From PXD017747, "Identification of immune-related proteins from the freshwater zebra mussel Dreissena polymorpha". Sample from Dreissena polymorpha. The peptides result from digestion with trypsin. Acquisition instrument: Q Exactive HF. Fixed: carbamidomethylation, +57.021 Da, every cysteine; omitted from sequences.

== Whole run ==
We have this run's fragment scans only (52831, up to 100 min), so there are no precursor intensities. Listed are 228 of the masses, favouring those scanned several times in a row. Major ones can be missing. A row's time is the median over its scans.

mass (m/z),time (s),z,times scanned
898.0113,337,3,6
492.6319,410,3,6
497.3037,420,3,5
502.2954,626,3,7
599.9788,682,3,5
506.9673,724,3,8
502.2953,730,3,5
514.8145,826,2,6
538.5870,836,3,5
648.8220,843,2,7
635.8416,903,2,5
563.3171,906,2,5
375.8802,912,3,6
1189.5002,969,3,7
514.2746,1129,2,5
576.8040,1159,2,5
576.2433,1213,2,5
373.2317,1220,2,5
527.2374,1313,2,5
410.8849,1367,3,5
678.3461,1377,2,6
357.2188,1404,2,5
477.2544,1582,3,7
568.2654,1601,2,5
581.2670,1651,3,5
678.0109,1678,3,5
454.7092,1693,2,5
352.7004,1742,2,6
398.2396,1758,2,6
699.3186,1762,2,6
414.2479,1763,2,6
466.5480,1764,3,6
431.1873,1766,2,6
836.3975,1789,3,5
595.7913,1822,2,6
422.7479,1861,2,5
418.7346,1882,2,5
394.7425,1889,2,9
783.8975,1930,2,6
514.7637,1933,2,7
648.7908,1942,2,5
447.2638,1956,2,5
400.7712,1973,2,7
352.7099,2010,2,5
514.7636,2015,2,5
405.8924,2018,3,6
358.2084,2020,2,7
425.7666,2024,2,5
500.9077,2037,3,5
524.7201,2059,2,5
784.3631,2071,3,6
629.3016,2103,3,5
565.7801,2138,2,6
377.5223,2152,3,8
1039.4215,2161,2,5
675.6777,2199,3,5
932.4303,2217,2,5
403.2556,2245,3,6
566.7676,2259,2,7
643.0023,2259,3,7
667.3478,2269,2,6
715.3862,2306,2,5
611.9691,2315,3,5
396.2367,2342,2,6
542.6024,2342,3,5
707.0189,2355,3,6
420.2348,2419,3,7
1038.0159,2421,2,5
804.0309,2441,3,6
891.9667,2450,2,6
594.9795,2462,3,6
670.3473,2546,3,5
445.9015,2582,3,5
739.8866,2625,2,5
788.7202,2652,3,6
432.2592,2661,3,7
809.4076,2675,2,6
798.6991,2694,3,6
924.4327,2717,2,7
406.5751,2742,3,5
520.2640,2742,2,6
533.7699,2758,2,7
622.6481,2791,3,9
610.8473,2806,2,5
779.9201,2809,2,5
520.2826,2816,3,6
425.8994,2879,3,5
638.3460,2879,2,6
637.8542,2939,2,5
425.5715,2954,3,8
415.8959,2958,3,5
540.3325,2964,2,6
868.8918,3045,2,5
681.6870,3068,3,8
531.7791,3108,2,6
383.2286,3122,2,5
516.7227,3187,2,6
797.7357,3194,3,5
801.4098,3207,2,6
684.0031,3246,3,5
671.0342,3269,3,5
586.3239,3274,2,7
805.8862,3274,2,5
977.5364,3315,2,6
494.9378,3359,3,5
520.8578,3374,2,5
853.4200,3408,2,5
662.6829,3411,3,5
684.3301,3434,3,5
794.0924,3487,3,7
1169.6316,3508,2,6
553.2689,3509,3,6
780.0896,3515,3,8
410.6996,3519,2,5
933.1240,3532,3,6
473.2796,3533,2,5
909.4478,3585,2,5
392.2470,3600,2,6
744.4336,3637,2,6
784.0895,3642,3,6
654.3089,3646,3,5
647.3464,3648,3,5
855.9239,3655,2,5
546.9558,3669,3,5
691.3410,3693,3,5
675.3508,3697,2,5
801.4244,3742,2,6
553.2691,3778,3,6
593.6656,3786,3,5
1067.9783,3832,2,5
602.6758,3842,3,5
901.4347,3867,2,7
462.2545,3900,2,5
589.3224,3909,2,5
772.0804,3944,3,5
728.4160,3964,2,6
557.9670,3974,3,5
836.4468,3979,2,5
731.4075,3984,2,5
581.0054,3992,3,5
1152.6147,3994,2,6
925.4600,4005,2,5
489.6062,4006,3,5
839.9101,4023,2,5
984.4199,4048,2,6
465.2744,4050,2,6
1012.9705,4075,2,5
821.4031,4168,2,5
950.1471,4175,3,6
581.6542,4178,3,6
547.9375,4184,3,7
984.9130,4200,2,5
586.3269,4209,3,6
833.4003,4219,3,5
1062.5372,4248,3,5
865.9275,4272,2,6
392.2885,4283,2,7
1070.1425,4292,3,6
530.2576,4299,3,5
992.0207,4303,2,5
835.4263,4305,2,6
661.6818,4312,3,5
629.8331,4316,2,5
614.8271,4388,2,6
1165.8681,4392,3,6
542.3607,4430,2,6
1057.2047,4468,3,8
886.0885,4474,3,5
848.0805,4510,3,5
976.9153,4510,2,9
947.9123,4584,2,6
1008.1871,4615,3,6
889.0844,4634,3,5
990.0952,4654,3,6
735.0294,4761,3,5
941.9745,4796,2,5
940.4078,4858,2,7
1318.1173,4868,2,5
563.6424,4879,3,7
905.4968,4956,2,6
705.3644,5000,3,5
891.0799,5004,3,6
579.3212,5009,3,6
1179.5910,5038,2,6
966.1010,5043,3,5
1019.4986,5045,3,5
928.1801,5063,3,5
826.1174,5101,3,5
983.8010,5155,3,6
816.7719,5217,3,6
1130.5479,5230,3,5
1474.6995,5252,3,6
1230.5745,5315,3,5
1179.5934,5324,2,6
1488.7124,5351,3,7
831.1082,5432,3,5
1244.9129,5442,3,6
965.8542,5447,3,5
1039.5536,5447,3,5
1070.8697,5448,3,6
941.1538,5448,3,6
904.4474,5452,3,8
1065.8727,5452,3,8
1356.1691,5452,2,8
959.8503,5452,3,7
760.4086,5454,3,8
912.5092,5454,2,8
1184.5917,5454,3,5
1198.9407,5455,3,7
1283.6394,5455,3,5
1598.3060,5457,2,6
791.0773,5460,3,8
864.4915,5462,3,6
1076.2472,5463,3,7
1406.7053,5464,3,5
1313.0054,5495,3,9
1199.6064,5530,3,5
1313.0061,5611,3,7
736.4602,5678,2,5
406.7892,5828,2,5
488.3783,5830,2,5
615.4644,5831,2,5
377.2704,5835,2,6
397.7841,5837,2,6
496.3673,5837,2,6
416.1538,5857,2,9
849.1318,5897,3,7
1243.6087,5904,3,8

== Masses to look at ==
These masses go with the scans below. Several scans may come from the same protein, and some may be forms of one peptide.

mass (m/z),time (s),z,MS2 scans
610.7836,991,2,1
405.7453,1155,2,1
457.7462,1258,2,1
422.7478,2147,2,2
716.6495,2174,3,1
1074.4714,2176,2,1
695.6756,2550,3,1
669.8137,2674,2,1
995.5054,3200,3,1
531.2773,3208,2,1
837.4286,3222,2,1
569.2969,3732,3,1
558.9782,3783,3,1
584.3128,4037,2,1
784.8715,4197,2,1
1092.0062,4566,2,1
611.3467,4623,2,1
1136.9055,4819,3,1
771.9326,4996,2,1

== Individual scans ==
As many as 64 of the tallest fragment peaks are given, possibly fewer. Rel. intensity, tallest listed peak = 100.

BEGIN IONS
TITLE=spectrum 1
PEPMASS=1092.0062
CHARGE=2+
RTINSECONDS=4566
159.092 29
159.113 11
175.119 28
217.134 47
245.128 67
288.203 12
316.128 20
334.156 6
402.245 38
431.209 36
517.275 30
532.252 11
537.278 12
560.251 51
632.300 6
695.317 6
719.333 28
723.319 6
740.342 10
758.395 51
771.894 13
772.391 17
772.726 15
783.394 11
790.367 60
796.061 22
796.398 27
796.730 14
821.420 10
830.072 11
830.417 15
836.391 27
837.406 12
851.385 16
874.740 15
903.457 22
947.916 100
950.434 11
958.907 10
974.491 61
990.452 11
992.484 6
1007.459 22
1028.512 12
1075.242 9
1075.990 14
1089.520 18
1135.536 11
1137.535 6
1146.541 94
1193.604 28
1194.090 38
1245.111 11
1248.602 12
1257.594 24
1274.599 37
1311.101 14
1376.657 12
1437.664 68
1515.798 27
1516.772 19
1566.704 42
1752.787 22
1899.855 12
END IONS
Peak annotations: 175.119 [y1 +R], 288.203 [y2 +I], 402.245 [y3 +N], 517.275 [y4 +D], 632.300 [y5 +D], 719.333 [y6 +S], 790.367 [y7 +A], 903.457 [y8 +I], 974.491 [y9 +A], 1089.520 [y10 +D], 1146.541 [y11 +G], 1274.599 [y12 +Q], 1437.664 [y13 +Y], 1566.704 [y14 +E], 1752.787 [y15 +W], 1899.855 [y16 +F], 950.434 [y16++], 990.452 [y17-NH3++], 159.113 [a2], 217.134 [int(PF-CO)], 245.128 [int(PF)], 316.128 [int(WE)], 334.156 [int(FW)], 431.209 [int(PFW)], 560.251 [int(PFWE)], 723.319 [int(PFWEY)], 159.092 [immonium W]
Likeliest peptide: SVPFWEYQGDAIASDDNIR
Chance of being right: 99%
Source protein: L-type lectin-like domain-containing protein (DPMN_140559, A0A9D4JGT0)

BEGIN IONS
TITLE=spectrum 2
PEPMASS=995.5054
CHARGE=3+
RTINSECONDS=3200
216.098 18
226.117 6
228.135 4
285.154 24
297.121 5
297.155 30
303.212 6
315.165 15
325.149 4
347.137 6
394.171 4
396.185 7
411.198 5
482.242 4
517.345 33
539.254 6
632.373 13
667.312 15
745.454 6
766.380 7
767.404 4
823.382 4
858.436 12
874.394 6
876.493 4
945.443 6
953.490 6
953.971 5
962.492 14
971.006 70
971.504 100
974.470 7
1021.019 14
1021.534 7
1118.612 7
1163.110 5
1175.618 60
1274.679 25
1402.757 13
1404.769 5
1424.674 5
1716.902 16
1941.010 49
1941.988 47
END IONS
Peak annotations: 303.212 [y2 +KR], 517.345 [y4 +TI], 632.373 [y5 +D], 745.454 [y6 +I], 876.493 [y7 +M], 1118.612 [y10 +GGQ], 1175.618 [y11 +G], 1274.679 [y12 +V], 1402.757 [y13 +Q], 858.436 [y17++], 1941.010 [y19 +PQ], 971.006 [y19++], 315.165 [b3 +VSQ], 874.394 [b9], 945.443 [b10 +A], 962.492 [y19-NH3++], 297.155 [b3-H2O], 216.098 [int(SQ)], 226.117 [int(PQ)], 228.135 [int(QV)], 285.154 [int(QVG)], 347.137 [int(SQM)], 411.198 [int(PQGGA)], 539.254 [int(PQGGAQ)], 971.504 [y19++ M+1]
Likeliest peptide: VSQMSQGGVAVPQGGAQQVGGGQMIDTIKR
Chance of being right: 90%
Source protein: a variant or close relative of L-type lectin-like domain-containing protein (DPMN_140559, A0A9D4JGT0)

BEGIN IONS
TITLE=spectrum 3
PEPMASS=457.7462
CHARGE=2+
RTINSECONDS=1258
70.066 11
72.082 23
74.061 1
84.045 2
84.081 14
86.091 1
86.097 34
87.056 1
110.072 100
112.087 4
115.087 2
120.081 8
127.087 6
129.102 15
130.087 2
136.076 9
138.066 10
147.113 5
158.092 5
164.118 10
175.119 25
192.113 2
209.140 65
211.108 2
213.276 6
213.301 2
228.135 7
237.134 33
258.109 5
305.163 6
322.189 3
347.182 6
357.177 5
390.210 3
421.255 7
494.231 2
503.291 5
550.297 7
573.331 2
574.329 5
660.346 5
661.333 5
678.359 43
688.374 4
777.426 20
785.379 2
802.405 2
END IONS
Peak annotations: 175.119 [y1 +R], 322.189 [y2 +F], 550.297 [y4 +DL], 678.359 [y5 +Q], 777.426 [y6 +V], 237.134 [b2 +HV], 158.092 [y1-NH3], 305.163 [y2-NH3], 660.346 [y5-H2O], 661.333 [y5-NH3], 347.182 [b3-H2O], 209.140 [a2], 228.135 [int(VQ)], 357.177 [int(QDL)], 72.082 [immonium V], 84.045 [immonium Q-NH3], 86.097 [immonium L/I], 110.072 [immonium H], 112.087 [immonium R-NH3], 120.081 [immonium F]
Likeliest peptide: HVQDLFR
Chance of being right: 99%
Source protein: Uncharacterized protein (DPMN_104945, A0A9D4HCF5)

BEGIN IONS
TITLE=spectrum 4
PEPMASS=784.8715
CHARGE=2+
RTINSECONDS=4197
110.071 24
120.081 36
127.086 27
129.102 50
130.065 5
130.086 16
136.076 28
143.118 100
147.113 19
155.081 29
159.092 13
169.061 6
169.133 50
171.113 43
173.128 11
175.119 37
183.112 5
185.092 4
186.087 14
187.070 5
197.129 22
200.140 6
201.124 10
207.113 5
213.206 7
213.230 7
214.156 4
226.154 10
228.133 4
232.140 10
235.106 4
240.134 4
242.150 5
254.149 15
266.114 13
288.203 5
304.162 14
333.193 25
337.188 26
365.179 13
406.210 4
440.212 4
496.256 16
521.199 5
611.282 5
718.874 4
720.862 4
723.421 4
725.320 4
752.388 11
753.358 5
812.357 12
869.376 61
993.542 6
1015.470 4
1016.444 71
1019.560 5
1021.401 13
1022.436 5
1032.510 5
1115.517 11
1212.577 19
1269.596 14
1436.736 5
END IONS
Peak annotations: 147.113 [y1 +K], 333.193 [y2 +W], 496.256 [y3 +Y], 611.282 [y4 +D], 725.320 [y5 +N], 812.357 [y6 +S], 869.376 [y7 +G], 1016.444 [y8 +F], 1115.517 [y9 +V], 1212.577 [y10 +P], 1269.596 [y11 +G], 171.113 [b2 +GI], 129.102 [y1-H2O], 130.086 [y1-NH3], 143.118 [a2], 127.086 [int(GP-CO)], 155.081 [int(GP)], 169.061 [int(EG-H2O)], 169.133 [int(PV-CO)], 187.070 [int(EG)], 197.129 [int(PV)], 254.149 [int(GPV)], 120.081 [immonium F], 136.076 [immonium Y], 159.092 [immonium W]
Likeliest peptide: GIEGPVFGSNDYWK
Chance of being right: 99%
Source protein: L-type lectin-like domain-containing protein (DPMN_140559, A0A9D4JGT0)

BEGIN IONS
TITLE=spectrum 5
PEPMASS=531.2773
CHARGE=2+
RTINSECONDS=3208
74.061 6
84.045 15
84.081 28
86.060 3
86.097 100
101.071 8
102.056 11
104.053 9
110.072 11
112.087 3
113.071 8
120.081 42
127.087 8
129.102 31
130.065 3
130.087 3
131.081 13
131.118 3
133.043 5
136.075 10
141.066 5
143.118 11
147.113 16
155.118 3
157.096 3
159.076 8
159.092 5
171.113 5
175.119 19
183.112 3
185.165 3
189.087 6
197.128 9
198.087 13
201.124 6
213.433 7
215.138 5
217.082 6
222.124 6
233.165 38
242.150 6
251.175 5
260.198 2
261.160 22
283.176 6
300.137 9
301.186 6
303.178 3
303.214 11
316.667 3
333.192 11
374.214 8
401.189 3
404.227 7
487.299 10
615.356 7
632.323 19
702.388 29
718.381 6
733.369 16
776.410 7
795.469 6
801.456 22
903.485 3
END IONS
Peak annotations: 147.113 [y1 +K], 333.192 [y2 +W], 404.227 [y3 +A], 632.323 [y5 +PM], 316.667 [y5++], 733.369 [y6 +T], 159.076 [b2 +GT], 129.102 [y1-H2O], 130.087 [y1-NH3], 141.066 [b2-H2O], 198.087 [b3-H2O], 131.081 [a2], 300.137 [int(PMA)], 74.061 [immonium T], 84.081 [immonium K-NH3], 86.097 [immonium L/I], 104.053 [immonium M], 159.092 [immonium W]
Likeliest peptide: GTGITPMAWK
Chance of being right: 99%
Source protein: Iron-binding zinc finger CDGSH type domain-containing protein (DPMN_042799, A0A9D4D1L4)
Probably mixed in: FLVSQLAAGR [z=2] - 175.119 [y1], 261.160 [b2], 303.178 [y3], 374.214 [y4], 487.299 [y5], 615.356 [y6], 702.388 [y7], 801.456 [y8]

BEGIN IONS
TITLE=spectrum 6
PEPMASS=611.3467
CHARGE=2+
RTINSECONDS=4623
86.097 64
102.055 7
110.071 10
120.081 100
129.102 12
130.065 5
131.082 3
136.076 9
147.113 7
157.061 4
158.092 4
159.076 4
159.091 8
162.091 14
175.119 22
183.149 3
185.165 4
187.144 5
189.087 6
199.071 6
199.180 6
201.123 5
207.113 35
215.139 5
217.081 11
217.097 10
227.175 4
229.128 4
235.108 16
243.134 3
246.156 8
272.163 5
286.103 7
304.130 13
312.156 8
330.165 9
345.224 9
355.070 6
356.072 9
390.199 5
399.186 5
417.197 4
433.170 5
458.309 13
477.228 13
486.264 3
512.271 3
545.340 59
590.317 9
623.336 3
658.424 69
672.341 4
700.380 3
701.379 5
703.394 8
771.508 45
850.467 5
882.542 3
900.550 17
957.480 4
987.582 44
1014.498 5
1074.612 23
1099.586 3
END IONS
Peak annotations: 175.119 [y1 +R], 246.156 [y2 +A], 345.224 [y3 +V], 458.309 [y4 +L], 545.340 [y5 +S], 658.424 [y6 +L], 771.508 [y7 +L], 900.550 [y8 +E], 987.582 [y9 +S], 1074.612 [y10 +S], 235.108 [b2 +FS], 158.092 [y1-NH3], 229.128 [y2-NH3], 882.542 [y8-H2O], 217.097 [b2-H2O], 304.130 [b3-H2O], 433.170 [b4-H2O], 207.113 [a2], 189.087 [int(SE-CO)], 199.071 [int(SE-H2O)], 199.180 [int(LL-CO)], 201.123 [int(LS)], 215.139 [int(EL-CO)], 217.081 [int(SE)], 227.175 [int(LL)], 243.134 [int(EL)], 312.156 [int(SEL-H2O)], 330.165 [int(SEL)], 417.197 [int(SSEL)], 86.097 [immonium L/I], 102.055 [immonium E], 120.081 [immonium F]
Likeliest peptide: FSSELLSLVAR
Chance of being right: 99%
Source protein: Iron-binding zinc finger CDGSH type domain-containing protein (DPMN_042799, A0A9D4D1L4)

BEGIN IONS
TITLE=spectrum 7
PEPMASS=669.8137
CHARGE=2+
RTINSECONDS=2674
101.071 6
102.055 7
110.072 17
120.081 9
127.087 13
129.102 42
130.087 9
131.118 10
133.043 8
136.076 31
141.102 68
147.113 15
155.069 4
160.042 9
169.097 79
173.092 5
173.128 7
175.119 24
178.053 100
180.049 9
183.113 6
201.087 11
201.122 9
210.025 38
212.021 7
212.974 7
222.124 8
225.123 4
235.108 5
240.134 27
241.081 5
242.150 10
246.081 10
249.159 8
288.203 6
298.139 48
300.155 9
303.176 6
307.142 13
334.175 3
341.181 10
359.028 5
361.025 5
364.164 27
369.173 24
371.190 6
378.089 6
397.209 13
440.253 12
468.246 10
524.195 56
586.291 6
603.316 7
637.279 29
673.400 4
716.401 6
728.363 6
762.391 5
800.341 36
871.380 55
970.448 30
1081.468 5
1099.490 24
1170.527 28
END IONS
Peak annotations: 147.113 [y1 +K], 307.142 [y2 +C], 364.164 [y3 +G], 524.195 [y4 +C], 637.279 [y5 +I], 800.341 [y6 +Y], 871.380 [y7 +A], 970.448 [y8 +V], 1099.490 [y9 +E], 1170.527 [y10 +A], 169.097 [b2 +AP], 240.134 [b3 +A], 369.173 [b4 +E], 468.246 [b5 +V], 129.102 [y1-H2O], 130.087 [y1-NH3], 222.124 [b3-H2O], 141.102 [a2], 341.181 [a4], 440.253 [a5], 173.092 [int(AE-CO)], 201.087 [int(AE)], 235.108 [int(AY)], 298.139 [int(PAE)], 300.155 [int(AEV)], 334.175 [int(VAY)], 371.190 [int(AEVA)], 378.089 [int(CGC)], 397.209 [int(PAEV)], 102.055 [immonium E], 133.043 [immonium C(cam)], 136.076 [immonium Y]
Likeliest peptide: APAEVAYICGCK
Chance of being right: 99%
Source protein: Iron-binding zinc finger CDGSH type domain-containing protein (DPMN_042799, A0A9D4D1L4)

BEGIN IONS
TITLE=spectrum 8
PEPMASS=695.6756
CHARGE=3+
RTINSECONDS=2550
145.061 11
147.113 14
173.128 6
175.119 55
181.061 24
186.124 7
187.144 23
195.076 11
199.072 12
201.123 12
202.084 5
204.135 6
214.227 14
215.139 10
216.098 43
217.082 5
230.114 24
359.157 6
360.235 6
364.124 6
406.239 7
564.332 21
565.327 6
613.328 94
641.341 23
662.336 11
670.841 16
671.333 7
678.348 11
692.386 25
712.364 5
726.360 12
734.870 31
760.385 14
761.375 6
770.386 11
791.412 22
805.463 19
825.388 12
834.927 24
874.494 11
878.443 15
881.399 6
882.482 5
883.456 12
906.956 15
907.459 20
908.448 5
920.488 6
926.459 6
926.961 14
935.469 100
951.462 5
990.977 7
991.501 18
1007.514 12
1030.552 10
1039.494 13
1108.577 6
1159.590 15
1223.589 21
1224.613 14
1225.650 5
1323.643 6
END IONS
Peak annotations: 175.119 [y1 +R], 406.239 [y6++], 1225.650 [y10], 613.328 [y10++], 670.841 [y11++ +D], 734.870 [y12++ +Q], 791.412 [y13++ +I], 834.927 [y14++ +S], 878.443 [y15++ +S], 906.956 [y16++ +G], 935.469 [y17++ +G], 216.098 [b2 +SQ], 1323.643 [y11-NH3], 726.360 [y12-NH3++], 926.459 [y17-H2O++], 926.961 [y17-NH3++], 990.977 [y18-NH3++], 199.072 [b2-NH3], 145.061 [int(GS)], 173.128 [int(SI-CO)], 201.123 [int(SI)], 202.084 [int(GGS)], 907.459 [y16++ M+1]
Likeliest peptide: SQGGSSIQDGEVELMVHRR
Chance of being right: 99%
Source protein: alpha-mannosidase (DPMN_035724, A0A9D4M9P2)

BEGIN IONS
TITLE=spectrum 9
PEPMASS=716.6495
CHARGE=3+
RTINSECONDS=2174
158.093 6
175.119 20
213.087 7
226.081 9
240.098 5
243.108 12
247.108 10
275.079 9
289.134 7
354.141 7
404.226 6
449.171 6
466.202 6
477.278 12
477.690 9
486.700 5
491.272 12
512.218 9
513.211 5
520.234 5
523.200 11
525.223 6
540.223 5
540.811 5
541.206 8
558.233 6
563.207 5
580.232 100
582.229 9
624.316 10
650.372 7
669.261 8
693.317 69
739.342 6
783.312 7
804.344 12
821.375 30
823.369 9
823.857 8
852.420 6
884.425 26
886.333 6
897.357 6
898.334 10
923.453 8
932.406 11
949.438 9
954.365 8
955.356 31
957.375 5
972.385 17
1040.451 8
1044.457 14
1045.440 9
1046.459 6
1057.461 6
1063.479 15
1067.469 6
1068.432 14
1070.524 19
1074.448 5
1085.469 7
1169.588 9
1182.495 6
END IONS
Peak annotations: 175.119 [y1 +R], 580.232 [y5], 693.317 [y6 +L], 821.375 [y7 +Q], 949.438 [y8 +Q], 1063.479 [y9 +N], 558.233 [b4], 972.385 [b8], 486.700 [b8++], 1085.469 [b9 +I], 158.093 [y1-NH3], 289.134 [y2-NH3], 449.171 [y3-NH3], 563.207 [y5-NH3], 804.344 [y7-NH3], 932.406 [y8-NH3], 1046.459 [y9-NH3], 540.223 [b4-H2O], 541.206 [b4-NH3], 669.261 [b5-NH3], 783.312 [b6-NH3], 897.357 [b7-H2O], 898.334 [b7-NH3], 954.365 [b8-H2O], 955.356 [b8-NH3], 477.690 [b8-H2O++], 1067.469 [b9-H2O], 1068.432 [b9-NH3], 1182.495 [b10-NH3], 243.108 [int(QN)], 275.079 [int(GGC)]
Likeliest peptide: QYEHQNDGINQQLGGCMR
Chance of being right: 90%
Source protein: L-type lectin-like domain-containing protein (DPMN_140559, A0A9D4JGT0)
Probably mixed in: KRHEVPPHVFAITDNAYR [z=3] - 650.372 [b5], 739.342 [y6], 852.420 [y7], 1070.524 [y9]

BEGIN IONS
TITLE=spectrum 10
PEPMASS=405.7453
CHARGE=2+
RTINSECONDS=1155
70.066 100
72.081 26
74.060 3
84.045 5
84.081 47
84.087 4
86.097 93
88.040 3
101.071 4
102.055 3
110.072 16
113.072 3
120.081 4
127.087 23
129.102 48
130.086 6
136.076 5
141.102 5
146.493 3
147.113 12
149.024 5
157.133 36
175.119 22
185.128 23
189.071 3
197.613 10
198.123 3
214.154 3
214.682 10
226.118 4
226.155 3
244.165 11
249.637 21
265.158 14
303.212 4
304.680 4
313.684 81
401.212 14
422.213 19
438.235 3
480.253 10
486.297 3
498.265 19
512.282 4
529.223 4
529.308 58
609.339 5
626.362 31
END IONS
Peak annotations: no ion series assigned
Likeliest peptide: unassigned

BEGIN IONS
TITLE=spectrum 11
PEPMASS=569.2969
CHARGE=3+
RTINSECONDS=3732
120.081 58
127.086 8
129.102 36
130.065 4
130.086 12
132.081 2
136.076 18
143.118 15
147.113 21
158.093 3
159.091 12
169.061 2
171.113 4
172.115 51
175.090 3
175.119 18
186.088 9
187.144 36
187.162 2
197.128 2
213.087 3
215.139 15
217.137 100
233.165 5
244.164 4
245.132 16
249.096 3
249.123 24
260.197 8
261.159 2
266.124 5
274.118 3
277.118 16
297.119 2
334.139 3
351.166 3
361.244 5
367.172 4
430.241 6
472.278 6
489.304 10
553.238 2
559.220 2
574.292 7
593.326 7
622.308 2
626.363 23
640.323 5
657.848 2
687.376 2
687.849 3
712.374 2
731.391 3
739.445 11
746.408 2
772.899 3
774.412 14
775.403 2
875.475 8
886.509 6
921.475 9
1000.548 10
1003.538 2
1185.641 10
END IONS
Peak annotations: 147.113 [y1 +K], 260.197 [y2 +L], 361.244 [y3 +T], 489.304 [y4 +Q], 626.363 [y5 +H], 739.445 [y6 +I], 886.509 [y7 +F], 1000.548 [y8 +N], 1185.641 [y10 +GQ], 593.326 [y10++], 657.848 [y11++ +E], 245.132 [b2 +MI], 129.102 [y1-H2O], 130.086 [y1-NH3], 472.278 [y4-NH3], 217.137 [a2], 158.093 [int(GQ-CO)], 186.088 [int(GQ)], 187.144 [int(TL-CO)], 197.128 [int(TL-H2O)], 215.139 [int(TL)], 233.165 [int(IF-CO)], 249.123 [int(FE-CO)], 261.159 [int(IF)], 266.124 [int(HQ)], 277.118 [int(FE)], 334.139 [int(FEG)], 367.172 [int(HQT)], 120.081 [immonium F]
Likeliest peptide: MIFEGQNFIHQTLK
Chance of being right: 99%
Source protein: L-type lectin-like domain-containing protein (DPMN_140559, A0A9D4JGT0)

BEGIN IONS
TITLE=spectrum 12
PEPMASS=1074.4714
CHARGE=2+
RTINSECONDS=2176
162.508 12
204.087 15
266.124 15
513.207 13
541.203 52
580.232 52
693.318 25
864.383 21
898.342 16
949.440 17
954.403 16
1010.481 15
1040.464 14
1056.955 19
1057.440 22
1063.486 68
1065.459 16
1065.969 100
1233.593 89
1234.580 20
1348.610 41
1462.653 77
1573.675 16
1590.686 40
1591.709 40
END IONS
Same neutral mass as scan 9, in a different charge state and at about the same time. Shared peaks include that scan's y5, y6, y8 and y9.
Peak annotations: 580.232 [y5], 693.318 [y6 +L], 949.440 [y8 +QQ], 1063.486 [y9 +N], 1233.593 [y11 +GI], 1348.610 [y12 +D], 1462.653 [y13 +N], 1590.686 [y14 +Q], 864.383 [y15++ +H], 1573.675 [y14-NH3], 541.203 [b4-NH3], 898.342 [b7-NH3], 1065.459 [precursor-H2O++], 1065.969 [precursor-NH3++], 266.124 [int(HQ)]
Likeliest peptide: QYEHQNDGINQQLGGCMR
Chance of being right: 99%
Source protein: L-type lectin-like domain-containing protein (DPMN_140559, A0A9D4JGT0)

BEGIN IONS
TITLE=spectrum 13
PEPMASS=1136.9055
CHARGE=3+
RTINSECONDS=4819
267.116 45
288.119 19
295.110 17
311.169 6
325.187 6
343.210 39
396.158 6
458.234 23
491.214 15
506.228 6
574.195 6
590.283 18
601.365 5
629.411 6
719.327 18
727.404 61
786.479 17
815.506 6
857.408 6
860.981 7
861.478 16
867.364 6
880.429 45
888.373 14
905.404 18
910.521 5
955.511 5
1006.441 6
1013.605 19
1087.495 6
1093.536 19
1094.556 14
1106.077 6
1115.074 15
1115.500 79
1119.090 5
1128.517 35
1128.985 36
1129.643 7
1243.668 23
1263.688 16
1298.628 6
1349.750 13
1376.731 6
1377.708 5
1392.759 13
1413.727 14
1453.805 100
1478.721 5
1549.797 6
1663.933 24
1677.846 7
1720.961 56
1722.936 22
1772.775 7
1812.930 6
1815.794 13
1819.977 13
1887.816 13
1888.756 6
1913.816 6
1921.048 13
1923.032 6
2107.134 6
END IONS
Peak annotations: 601.365 [y5], 786.479 [y7 +GK], 1013.605 [y9 +NL], 1243.668 [y11 +DD], 1453.805 [y13 +PI], 727.404 [y13++], 1663.933 [y15 +PI], 1720.961 [y16 +G], 860.981 [y16++], 910.521 [y17++ +V], 1921.048 [y18 +T], 2107.134 [y19 +W], 295.110 [b2 +MY], 396.158 [b3 +T], 267.116 [a2], 288.119 [int(TGE)], 491.214 [int(EPYT)], 590.283 [int(PYTEV)], 719.327 [int(PYTEVE)], 861.478 [y16++ M+1]
Likeliest peptide: MYTGEPYTEVEWTVGPIPIDDNLGKEVVVR selected as M+2
Chance of being right: 90%
Source protein: alpha-mannosidase (DPMN_035724, A0A9D4M9P2)

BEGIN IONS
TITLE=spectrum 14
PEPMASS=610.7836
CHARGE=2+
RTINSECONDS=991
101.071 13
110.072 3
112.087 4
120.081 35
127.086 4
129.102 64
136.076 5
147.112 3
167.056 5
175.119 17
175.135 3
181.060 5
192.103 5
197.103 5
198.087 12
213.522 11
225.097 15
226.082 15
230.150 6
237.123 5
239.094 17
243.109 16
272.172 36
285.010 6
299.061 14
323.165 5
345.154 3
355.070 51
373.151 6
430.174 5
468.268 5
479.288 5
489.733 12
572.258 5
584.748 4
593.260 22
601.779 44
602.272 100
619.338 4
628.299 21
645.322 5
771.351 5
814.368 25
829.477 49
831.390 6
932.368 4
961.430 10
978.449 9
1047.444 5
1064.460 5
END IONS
Peak annotations: 175.119 [y1 +R], 272.172 [y2 +P], 645.322 [y5 +CGR], 323.165 [y5++], 831.390 [y7 +GE], 978.449 [y8 +F], 489.733 [y8++], 243.109 [b2 +QN], 468.268 [y4-NH3], 628.299 [y5-NH3], 814.368 [y7-NH3], 961.430 [y8-NH3], 225.097 [b2-H2O], 226.082 [b2-NH3], 373.151 [b3-NH3], 430.174 [b4-NH3], 932.368 [b8-NH3], 101.071 [a1], 601.779 [precursor-H2O++], 602.272 [precursor-NH3++], 112.087 [immonium R-NH3], 120.081 [immonium F]
Likeliest peptide: QNFGECGRPR
Chance of being right: 98%
Source protein: alpha-mannosidase (DPMN_035724, A0A9D4M9P2)

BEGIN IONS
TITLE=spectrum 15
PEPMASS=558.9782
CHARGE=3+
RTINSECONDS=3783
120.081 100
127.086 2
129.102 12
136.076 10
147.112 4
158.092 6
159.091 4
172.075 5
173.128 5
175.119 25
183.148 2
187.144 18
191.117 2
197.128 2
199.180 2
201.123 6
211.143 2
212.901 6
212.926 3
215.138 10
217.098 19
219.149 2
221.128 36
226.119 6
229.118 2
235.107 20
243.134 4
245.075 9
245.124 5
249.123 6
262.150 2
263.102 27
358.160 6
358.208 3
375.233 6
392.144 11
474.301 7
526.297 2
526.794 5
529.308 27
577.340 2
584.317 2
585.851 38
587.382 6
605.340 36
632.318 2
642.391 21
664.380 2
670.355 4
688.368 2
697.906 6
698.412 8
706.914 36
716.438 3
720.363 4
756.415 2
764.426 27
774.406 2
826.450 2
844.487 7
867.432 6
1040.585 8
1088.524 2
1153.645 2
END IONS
Peak annotations: 175.119 [y1 +R], 262.150 [y2 +S], 375.233 [y3 +L], 474.301 [y4 +V], 587.382 [y5 +L], 844.487 [y7 +QE], 529.308 [y9++ +GR], 585.851 [y10++ +L], 642.391 [y11++ +L], 706.914 [y12++ +E], 764.426 [y13++ +D], 263.102 [b2 +FD], 392.144 [b3 +E], 1088.524 [b9], 158.092 [y1-NH3], 245.124 [y2-NH3], 358.208 [y3-NH3], 698.412 [y6-H2O], 1040.585 [y9-NH3], 577.340 [y10-NH3++], 697.906 [y12-H2O++], 235.107 [a2], 173.128 [int(LS-CO)], 201.123 [int(LS)], 215.138 [int(EL-CO)], 243.134 [int(EL)], 245.075 [int(DE)], 358.160 [int(DEL)], 120.081 [immonium F]
Likeliest peptide: FDELLGRQELVLSR
Chance of being right: 99%
Source protein: L-type lectin-like domain-containing protein (DPMN_140559, A0A9D4JGT0)

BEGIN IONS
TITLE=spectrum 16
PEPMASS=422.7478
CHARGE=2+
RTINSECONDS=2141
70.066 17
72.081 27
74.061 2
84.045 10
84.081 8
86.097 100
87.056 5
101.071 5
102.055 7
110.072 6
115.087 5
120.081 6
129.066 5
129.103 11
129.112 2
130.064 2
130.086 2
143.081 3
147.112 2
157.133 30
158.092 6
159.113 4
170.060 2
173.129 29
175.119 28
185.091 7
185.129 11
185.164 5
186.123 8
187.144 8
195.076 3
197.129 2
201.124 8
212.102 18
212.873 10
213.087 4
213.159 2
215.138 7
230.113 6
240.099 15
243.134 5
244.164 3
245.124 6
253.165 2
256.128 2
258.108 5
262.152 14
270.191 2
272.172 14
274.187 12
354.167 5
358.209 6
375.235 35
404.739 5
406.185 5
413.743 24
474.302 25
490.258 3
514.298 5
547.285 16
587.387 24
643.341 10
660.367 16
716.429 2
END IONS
Relative to scan 15, the neutral mass is about 830.43 Da lighter. Shared peaks include scan 15's y1, y2, y3, y4 and y5.
Peak annotations: 175.119 [y1 +R], 262.152 [y2 +S], 375.235 [y3 +L], 474.302 [y4 +V], 587.387 [y5 +L], 716.429 [y6 +E], 258.108 [b2 +QE], 158.092 [y1-NH3], 245.124 [y2-NH3], 358.209 [y3-NH3], 240.099 [b2-H2O], 354.167 [b3-NH3], 101.071 [a1], 230.113 [a2], 413.743 [precursor-H2O++], 173.129 [int(LS-CO)], 185.164 [int(LV-CO)], 201.124 [int(LS)], 213.159 [int(LV)], 215.138 [int(EL-CO)], 243.134 [int(EL)], 72.081 [immonium V], 84.045 [immonium E-H2O], 86.097 [immonium L/I], 102.055 [immonium E], 129.112 [immonium R]
Likeliest peptide: QELVLSR
Chance of being right: 99%
Source protein: L-type lectin-like domain-containing protein (DPMN_140559, A0A9D4JGT0)

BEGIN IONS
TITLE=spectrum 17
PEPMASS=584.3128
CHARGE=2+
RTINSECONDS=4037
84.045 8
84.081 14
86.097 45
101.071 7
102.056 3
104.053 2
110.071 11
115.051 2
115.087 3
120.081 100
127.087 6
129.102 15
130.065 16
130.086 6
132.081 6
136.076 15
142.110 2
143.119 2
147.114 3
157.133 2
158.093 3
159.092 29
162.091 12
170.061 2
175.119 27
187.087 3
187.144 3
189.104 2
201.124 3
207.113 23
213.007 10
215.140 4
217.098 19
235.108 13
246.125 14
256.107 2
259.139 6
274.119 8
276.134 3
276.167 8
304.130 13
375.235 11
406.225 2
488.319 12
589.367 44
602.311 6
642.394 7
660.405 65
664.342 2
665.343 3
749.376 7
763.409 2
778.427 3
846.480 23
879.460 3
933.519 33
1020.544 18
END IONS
Peak annotations: 175.119 [y1 +R], 276.167 [y2 +T], 375.235 [y3 +V], 488.319 [y4 +L], 589.367 [y5 +T], 660.405 [y6 +A], 846.480 [y7 +W], 933.519 [y8 +S], 1020.544 [y9 +S], 235.108 [b2 +FS], 158.093 [y1-NH3], 259.139 [y2-NH3], 642.394 [y6-H2O], 217.098 [b2-H2O], 304.130 [b3-H2O], 207.113 [a2], 187.144 [int(TL-CO)], 201.124 [int(VT)], 215.140 [int(TL)], 246.125 [int(SW-CO)], 256.107 [int(SW-H2O)], 274.119 [int(SW)], 86.097 [immonium L/I], 120.081 [immonium F], 159.092 [immonium W]
Likeliest peptide: FSSWATLVTR
Chance of being right: 99%
Source protein: alpha-mannosidase (DPMN_035724, A0A9D4M9P2)

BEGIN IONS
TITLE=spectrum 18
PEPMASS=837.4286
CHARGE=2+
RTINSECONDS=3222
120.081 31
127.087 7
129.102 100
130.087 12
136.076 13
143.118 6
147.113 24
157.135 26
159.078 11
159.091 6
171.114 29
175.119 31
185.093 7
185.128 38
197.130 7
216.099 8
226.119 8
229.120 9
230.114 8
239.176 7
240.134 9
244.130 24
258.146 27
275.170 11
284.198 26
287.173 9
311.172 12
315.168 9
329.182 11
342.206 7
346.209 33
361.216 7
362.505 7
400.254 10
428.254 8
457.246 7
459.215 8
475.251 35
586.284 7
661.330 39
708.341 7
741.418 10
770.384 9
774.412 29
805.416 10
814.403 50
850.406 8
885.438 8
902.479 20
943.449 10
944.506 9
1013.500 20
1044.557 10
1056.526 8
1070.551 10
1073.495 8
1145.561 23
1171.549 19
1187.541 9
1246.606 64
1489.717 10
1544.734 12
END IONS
Peak annotations: 147.113 [y1 +K], 275.170 [y2 +Q], 346.209 [y3 +A], 475.251 [y4 +E], 661.330 [y5 +W], 774.412 [y6 +L], 902.479 [y7 +Q], 1145.561 [y9 +DQ], 1246.606 [y10 +T], 1489.717 [y13 +SGV], 185.128 [b2 +LA], 329.182 [b4 +SG], 428.254 [b5 +V], 129.102 [y1-H2O], 130.087 [y1-NH3], 258.146 [y2-NH3], 457.246 [y4-H2O], 885.438 [y7-NH3], 1013.500 [y8-NH3], 311.172 [b4-H2O], 157.135 [a2], 400.254 [a5], 159.078 [int(AS)], 216.099 [int(ASG)], 226.119 [int(SGV-H2O)], 244.130 [int(SGV)], 315.168 [int(ASGV)], 159.091 [immonium W]
Likeliest peptide: LASGVTDQQLWEAQK
Chance of being right: 99%
Source protein: Sidoreflexin (DPMN_164684, A0A9D4IVV3)

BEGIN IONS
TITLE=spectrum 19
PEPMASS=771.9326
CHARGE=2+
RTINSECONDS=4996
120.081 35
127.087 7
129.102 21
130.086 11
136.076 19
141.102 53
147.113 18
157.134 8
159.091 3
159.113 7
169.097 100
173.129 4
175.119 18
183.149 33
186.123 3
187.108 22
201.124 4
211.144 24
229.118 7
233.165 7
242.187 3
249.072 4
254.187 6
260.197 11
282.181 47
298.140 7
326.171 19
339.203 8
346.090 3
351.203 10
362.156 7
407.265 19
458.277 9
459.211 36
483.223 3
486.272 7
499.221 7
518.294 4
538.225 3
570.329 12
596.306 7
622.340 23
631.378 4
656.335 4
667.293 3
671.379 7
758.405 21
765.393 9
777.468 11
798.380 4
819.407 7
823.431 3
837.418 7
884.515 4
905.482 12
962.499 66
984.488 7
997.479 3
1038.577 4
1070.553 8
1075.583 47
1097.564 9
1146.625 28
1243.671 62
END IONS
Peak annotations: 147.113 [y1 +K], 260.197 [y2 +I], 407.265 [y3 +F], 570.329 [y4 +Y], 671.379 [y5 +T], 758.405 [y6 +S], 905.482 [y7 +F], 962.499 [y8 +G], 1075.583 [y9 +L], 1146.625 [y10 +A], 1243.671 [y11 +P], 622.340 [y11++], 187.108 [b2 +VS], 129.102 [y1-H2O], 130.086 [y1-NH3], 242.187 [y2-H2O], 169.097 [b2-H2O], 282.181 [b3-H2O], 159.113 [a2], 173.129 [int(SI-CO)], 183.149 [int(IP-CO)], 201.124 [int(SI)], 211.144 [int(IP)], 339.203 [int(PALG)], 486.272 [int(PALGF)], 499.221 [int(FSTY)], 120.081 [immonium F], 136.076 [immonium Y]
Likeliest peptide: VSIPALGFSTYFIK
Chance of being right: 99%
Source protein: alpha-mannosidase (DPMN_035724, A0A9D4M9P2)

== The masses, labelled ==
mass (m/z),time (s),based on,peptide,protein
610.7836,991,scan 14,QNFGECGRPR,alpha-mannosidase (A0A9D4M9P2)
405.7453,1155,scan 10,unknown,-
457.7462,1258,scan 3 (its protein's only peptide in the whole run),HVQDLFR,Uncharacterized protein (A0A9D4HCF5) (rests on one peptide)
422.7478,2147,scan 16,QELVLSR,L-type lectin-like domain-containing protein (A0A9D4JGT0)
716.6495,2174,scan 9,QYEHQNDGINQQLGGCMR,L-type lectin-like domain-containing protein (A0A9D4JGT0)
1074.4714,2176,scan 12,QYEHQNDGINQQLGGCMR,L-type lectin-like domain-containing protein (A0A9D4JGT0)
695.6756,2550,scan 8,SQGGSSIQDGEVELMVHRR,alpha-mannosidase (A0A9D4M9P2)
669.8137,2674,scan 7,APAEVAYICGCK,Iron-binding zinc finger CDGSH type domain-containing protein (A0A9D4D1L4)
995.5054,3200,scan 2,VSQMSQGGVAVPQGGAQQVGGGQMIDTIKR,a variant or close relative of L-type lectin-like domain-containing protein (A0A9D4JGT0)
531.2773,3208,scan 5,GTGITPMAWK,Iron-binding zinc finger CDGSH type domain-containing protein (A0A9D4D1L4)
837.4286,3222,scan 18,LASGVTDQQLWEAQK,Sidoreflexin (A0A9D4IVV3)
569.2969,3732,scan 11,MIFEGQNFIHQTLK,L-type lectin-like domain-containing protein (A0A9D4JGT0)
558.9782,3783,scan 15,FDELLGRQELVLSR,L-type lectin-like domain-containing protein (A0A9D4JGT0)
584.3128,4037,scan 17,FSSWATLVTR,alpha-mannosidase (A0A9D4M9P2)
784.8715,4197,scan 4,GIEGPVFGSNDYWK,L-type lectin-like domain-containing protein (A0A9D4JGT0)
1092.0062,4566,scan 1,SVPFWEYQGDAIASDDNIR,L-type lectin-like domain-containing protein (A0A9D4JGT0)
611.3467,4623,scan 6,FSSELLSLVAR,Iron-binding zinc finger CDGSH type domain-containing protein (A0A9D4D1L4)
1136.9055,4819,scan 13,MYTGEPYTEVEWTVGPIPIDDNLGKEVVVR selected as M+2,alpha-mannosidase (A0A9D4M9P2)
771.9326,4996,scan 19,VSIPALGFSTYFIK,alpha-mannosidase (A0A9D4M9P2)

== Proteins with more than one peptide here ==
- Scans 1, 2, 4, 9, 11, 12, 15 and 16: 7 peptides of L-type lectin-like domain-containing protein (DPMN_140559, A0A9D4JGT0) or of its close relatives.
- Scans 5, 6 and 7: 3 peptides of Iron-binding zinc finger CDGSH type domain-containing protein (DPMN_042799, A0A9D4D1L4). These scans cover residues 7-17, 71-80 and 86-97 of its 145 residues.
- Scans 8, 13, 14, 17 and 19: 5 peptides of alpha-mannosidase (DPMN_035724, A0A9D4M9P2). These scans cover residues 474-483, 871-884, 994-1033 and 1101-1119 of its 1342 residues.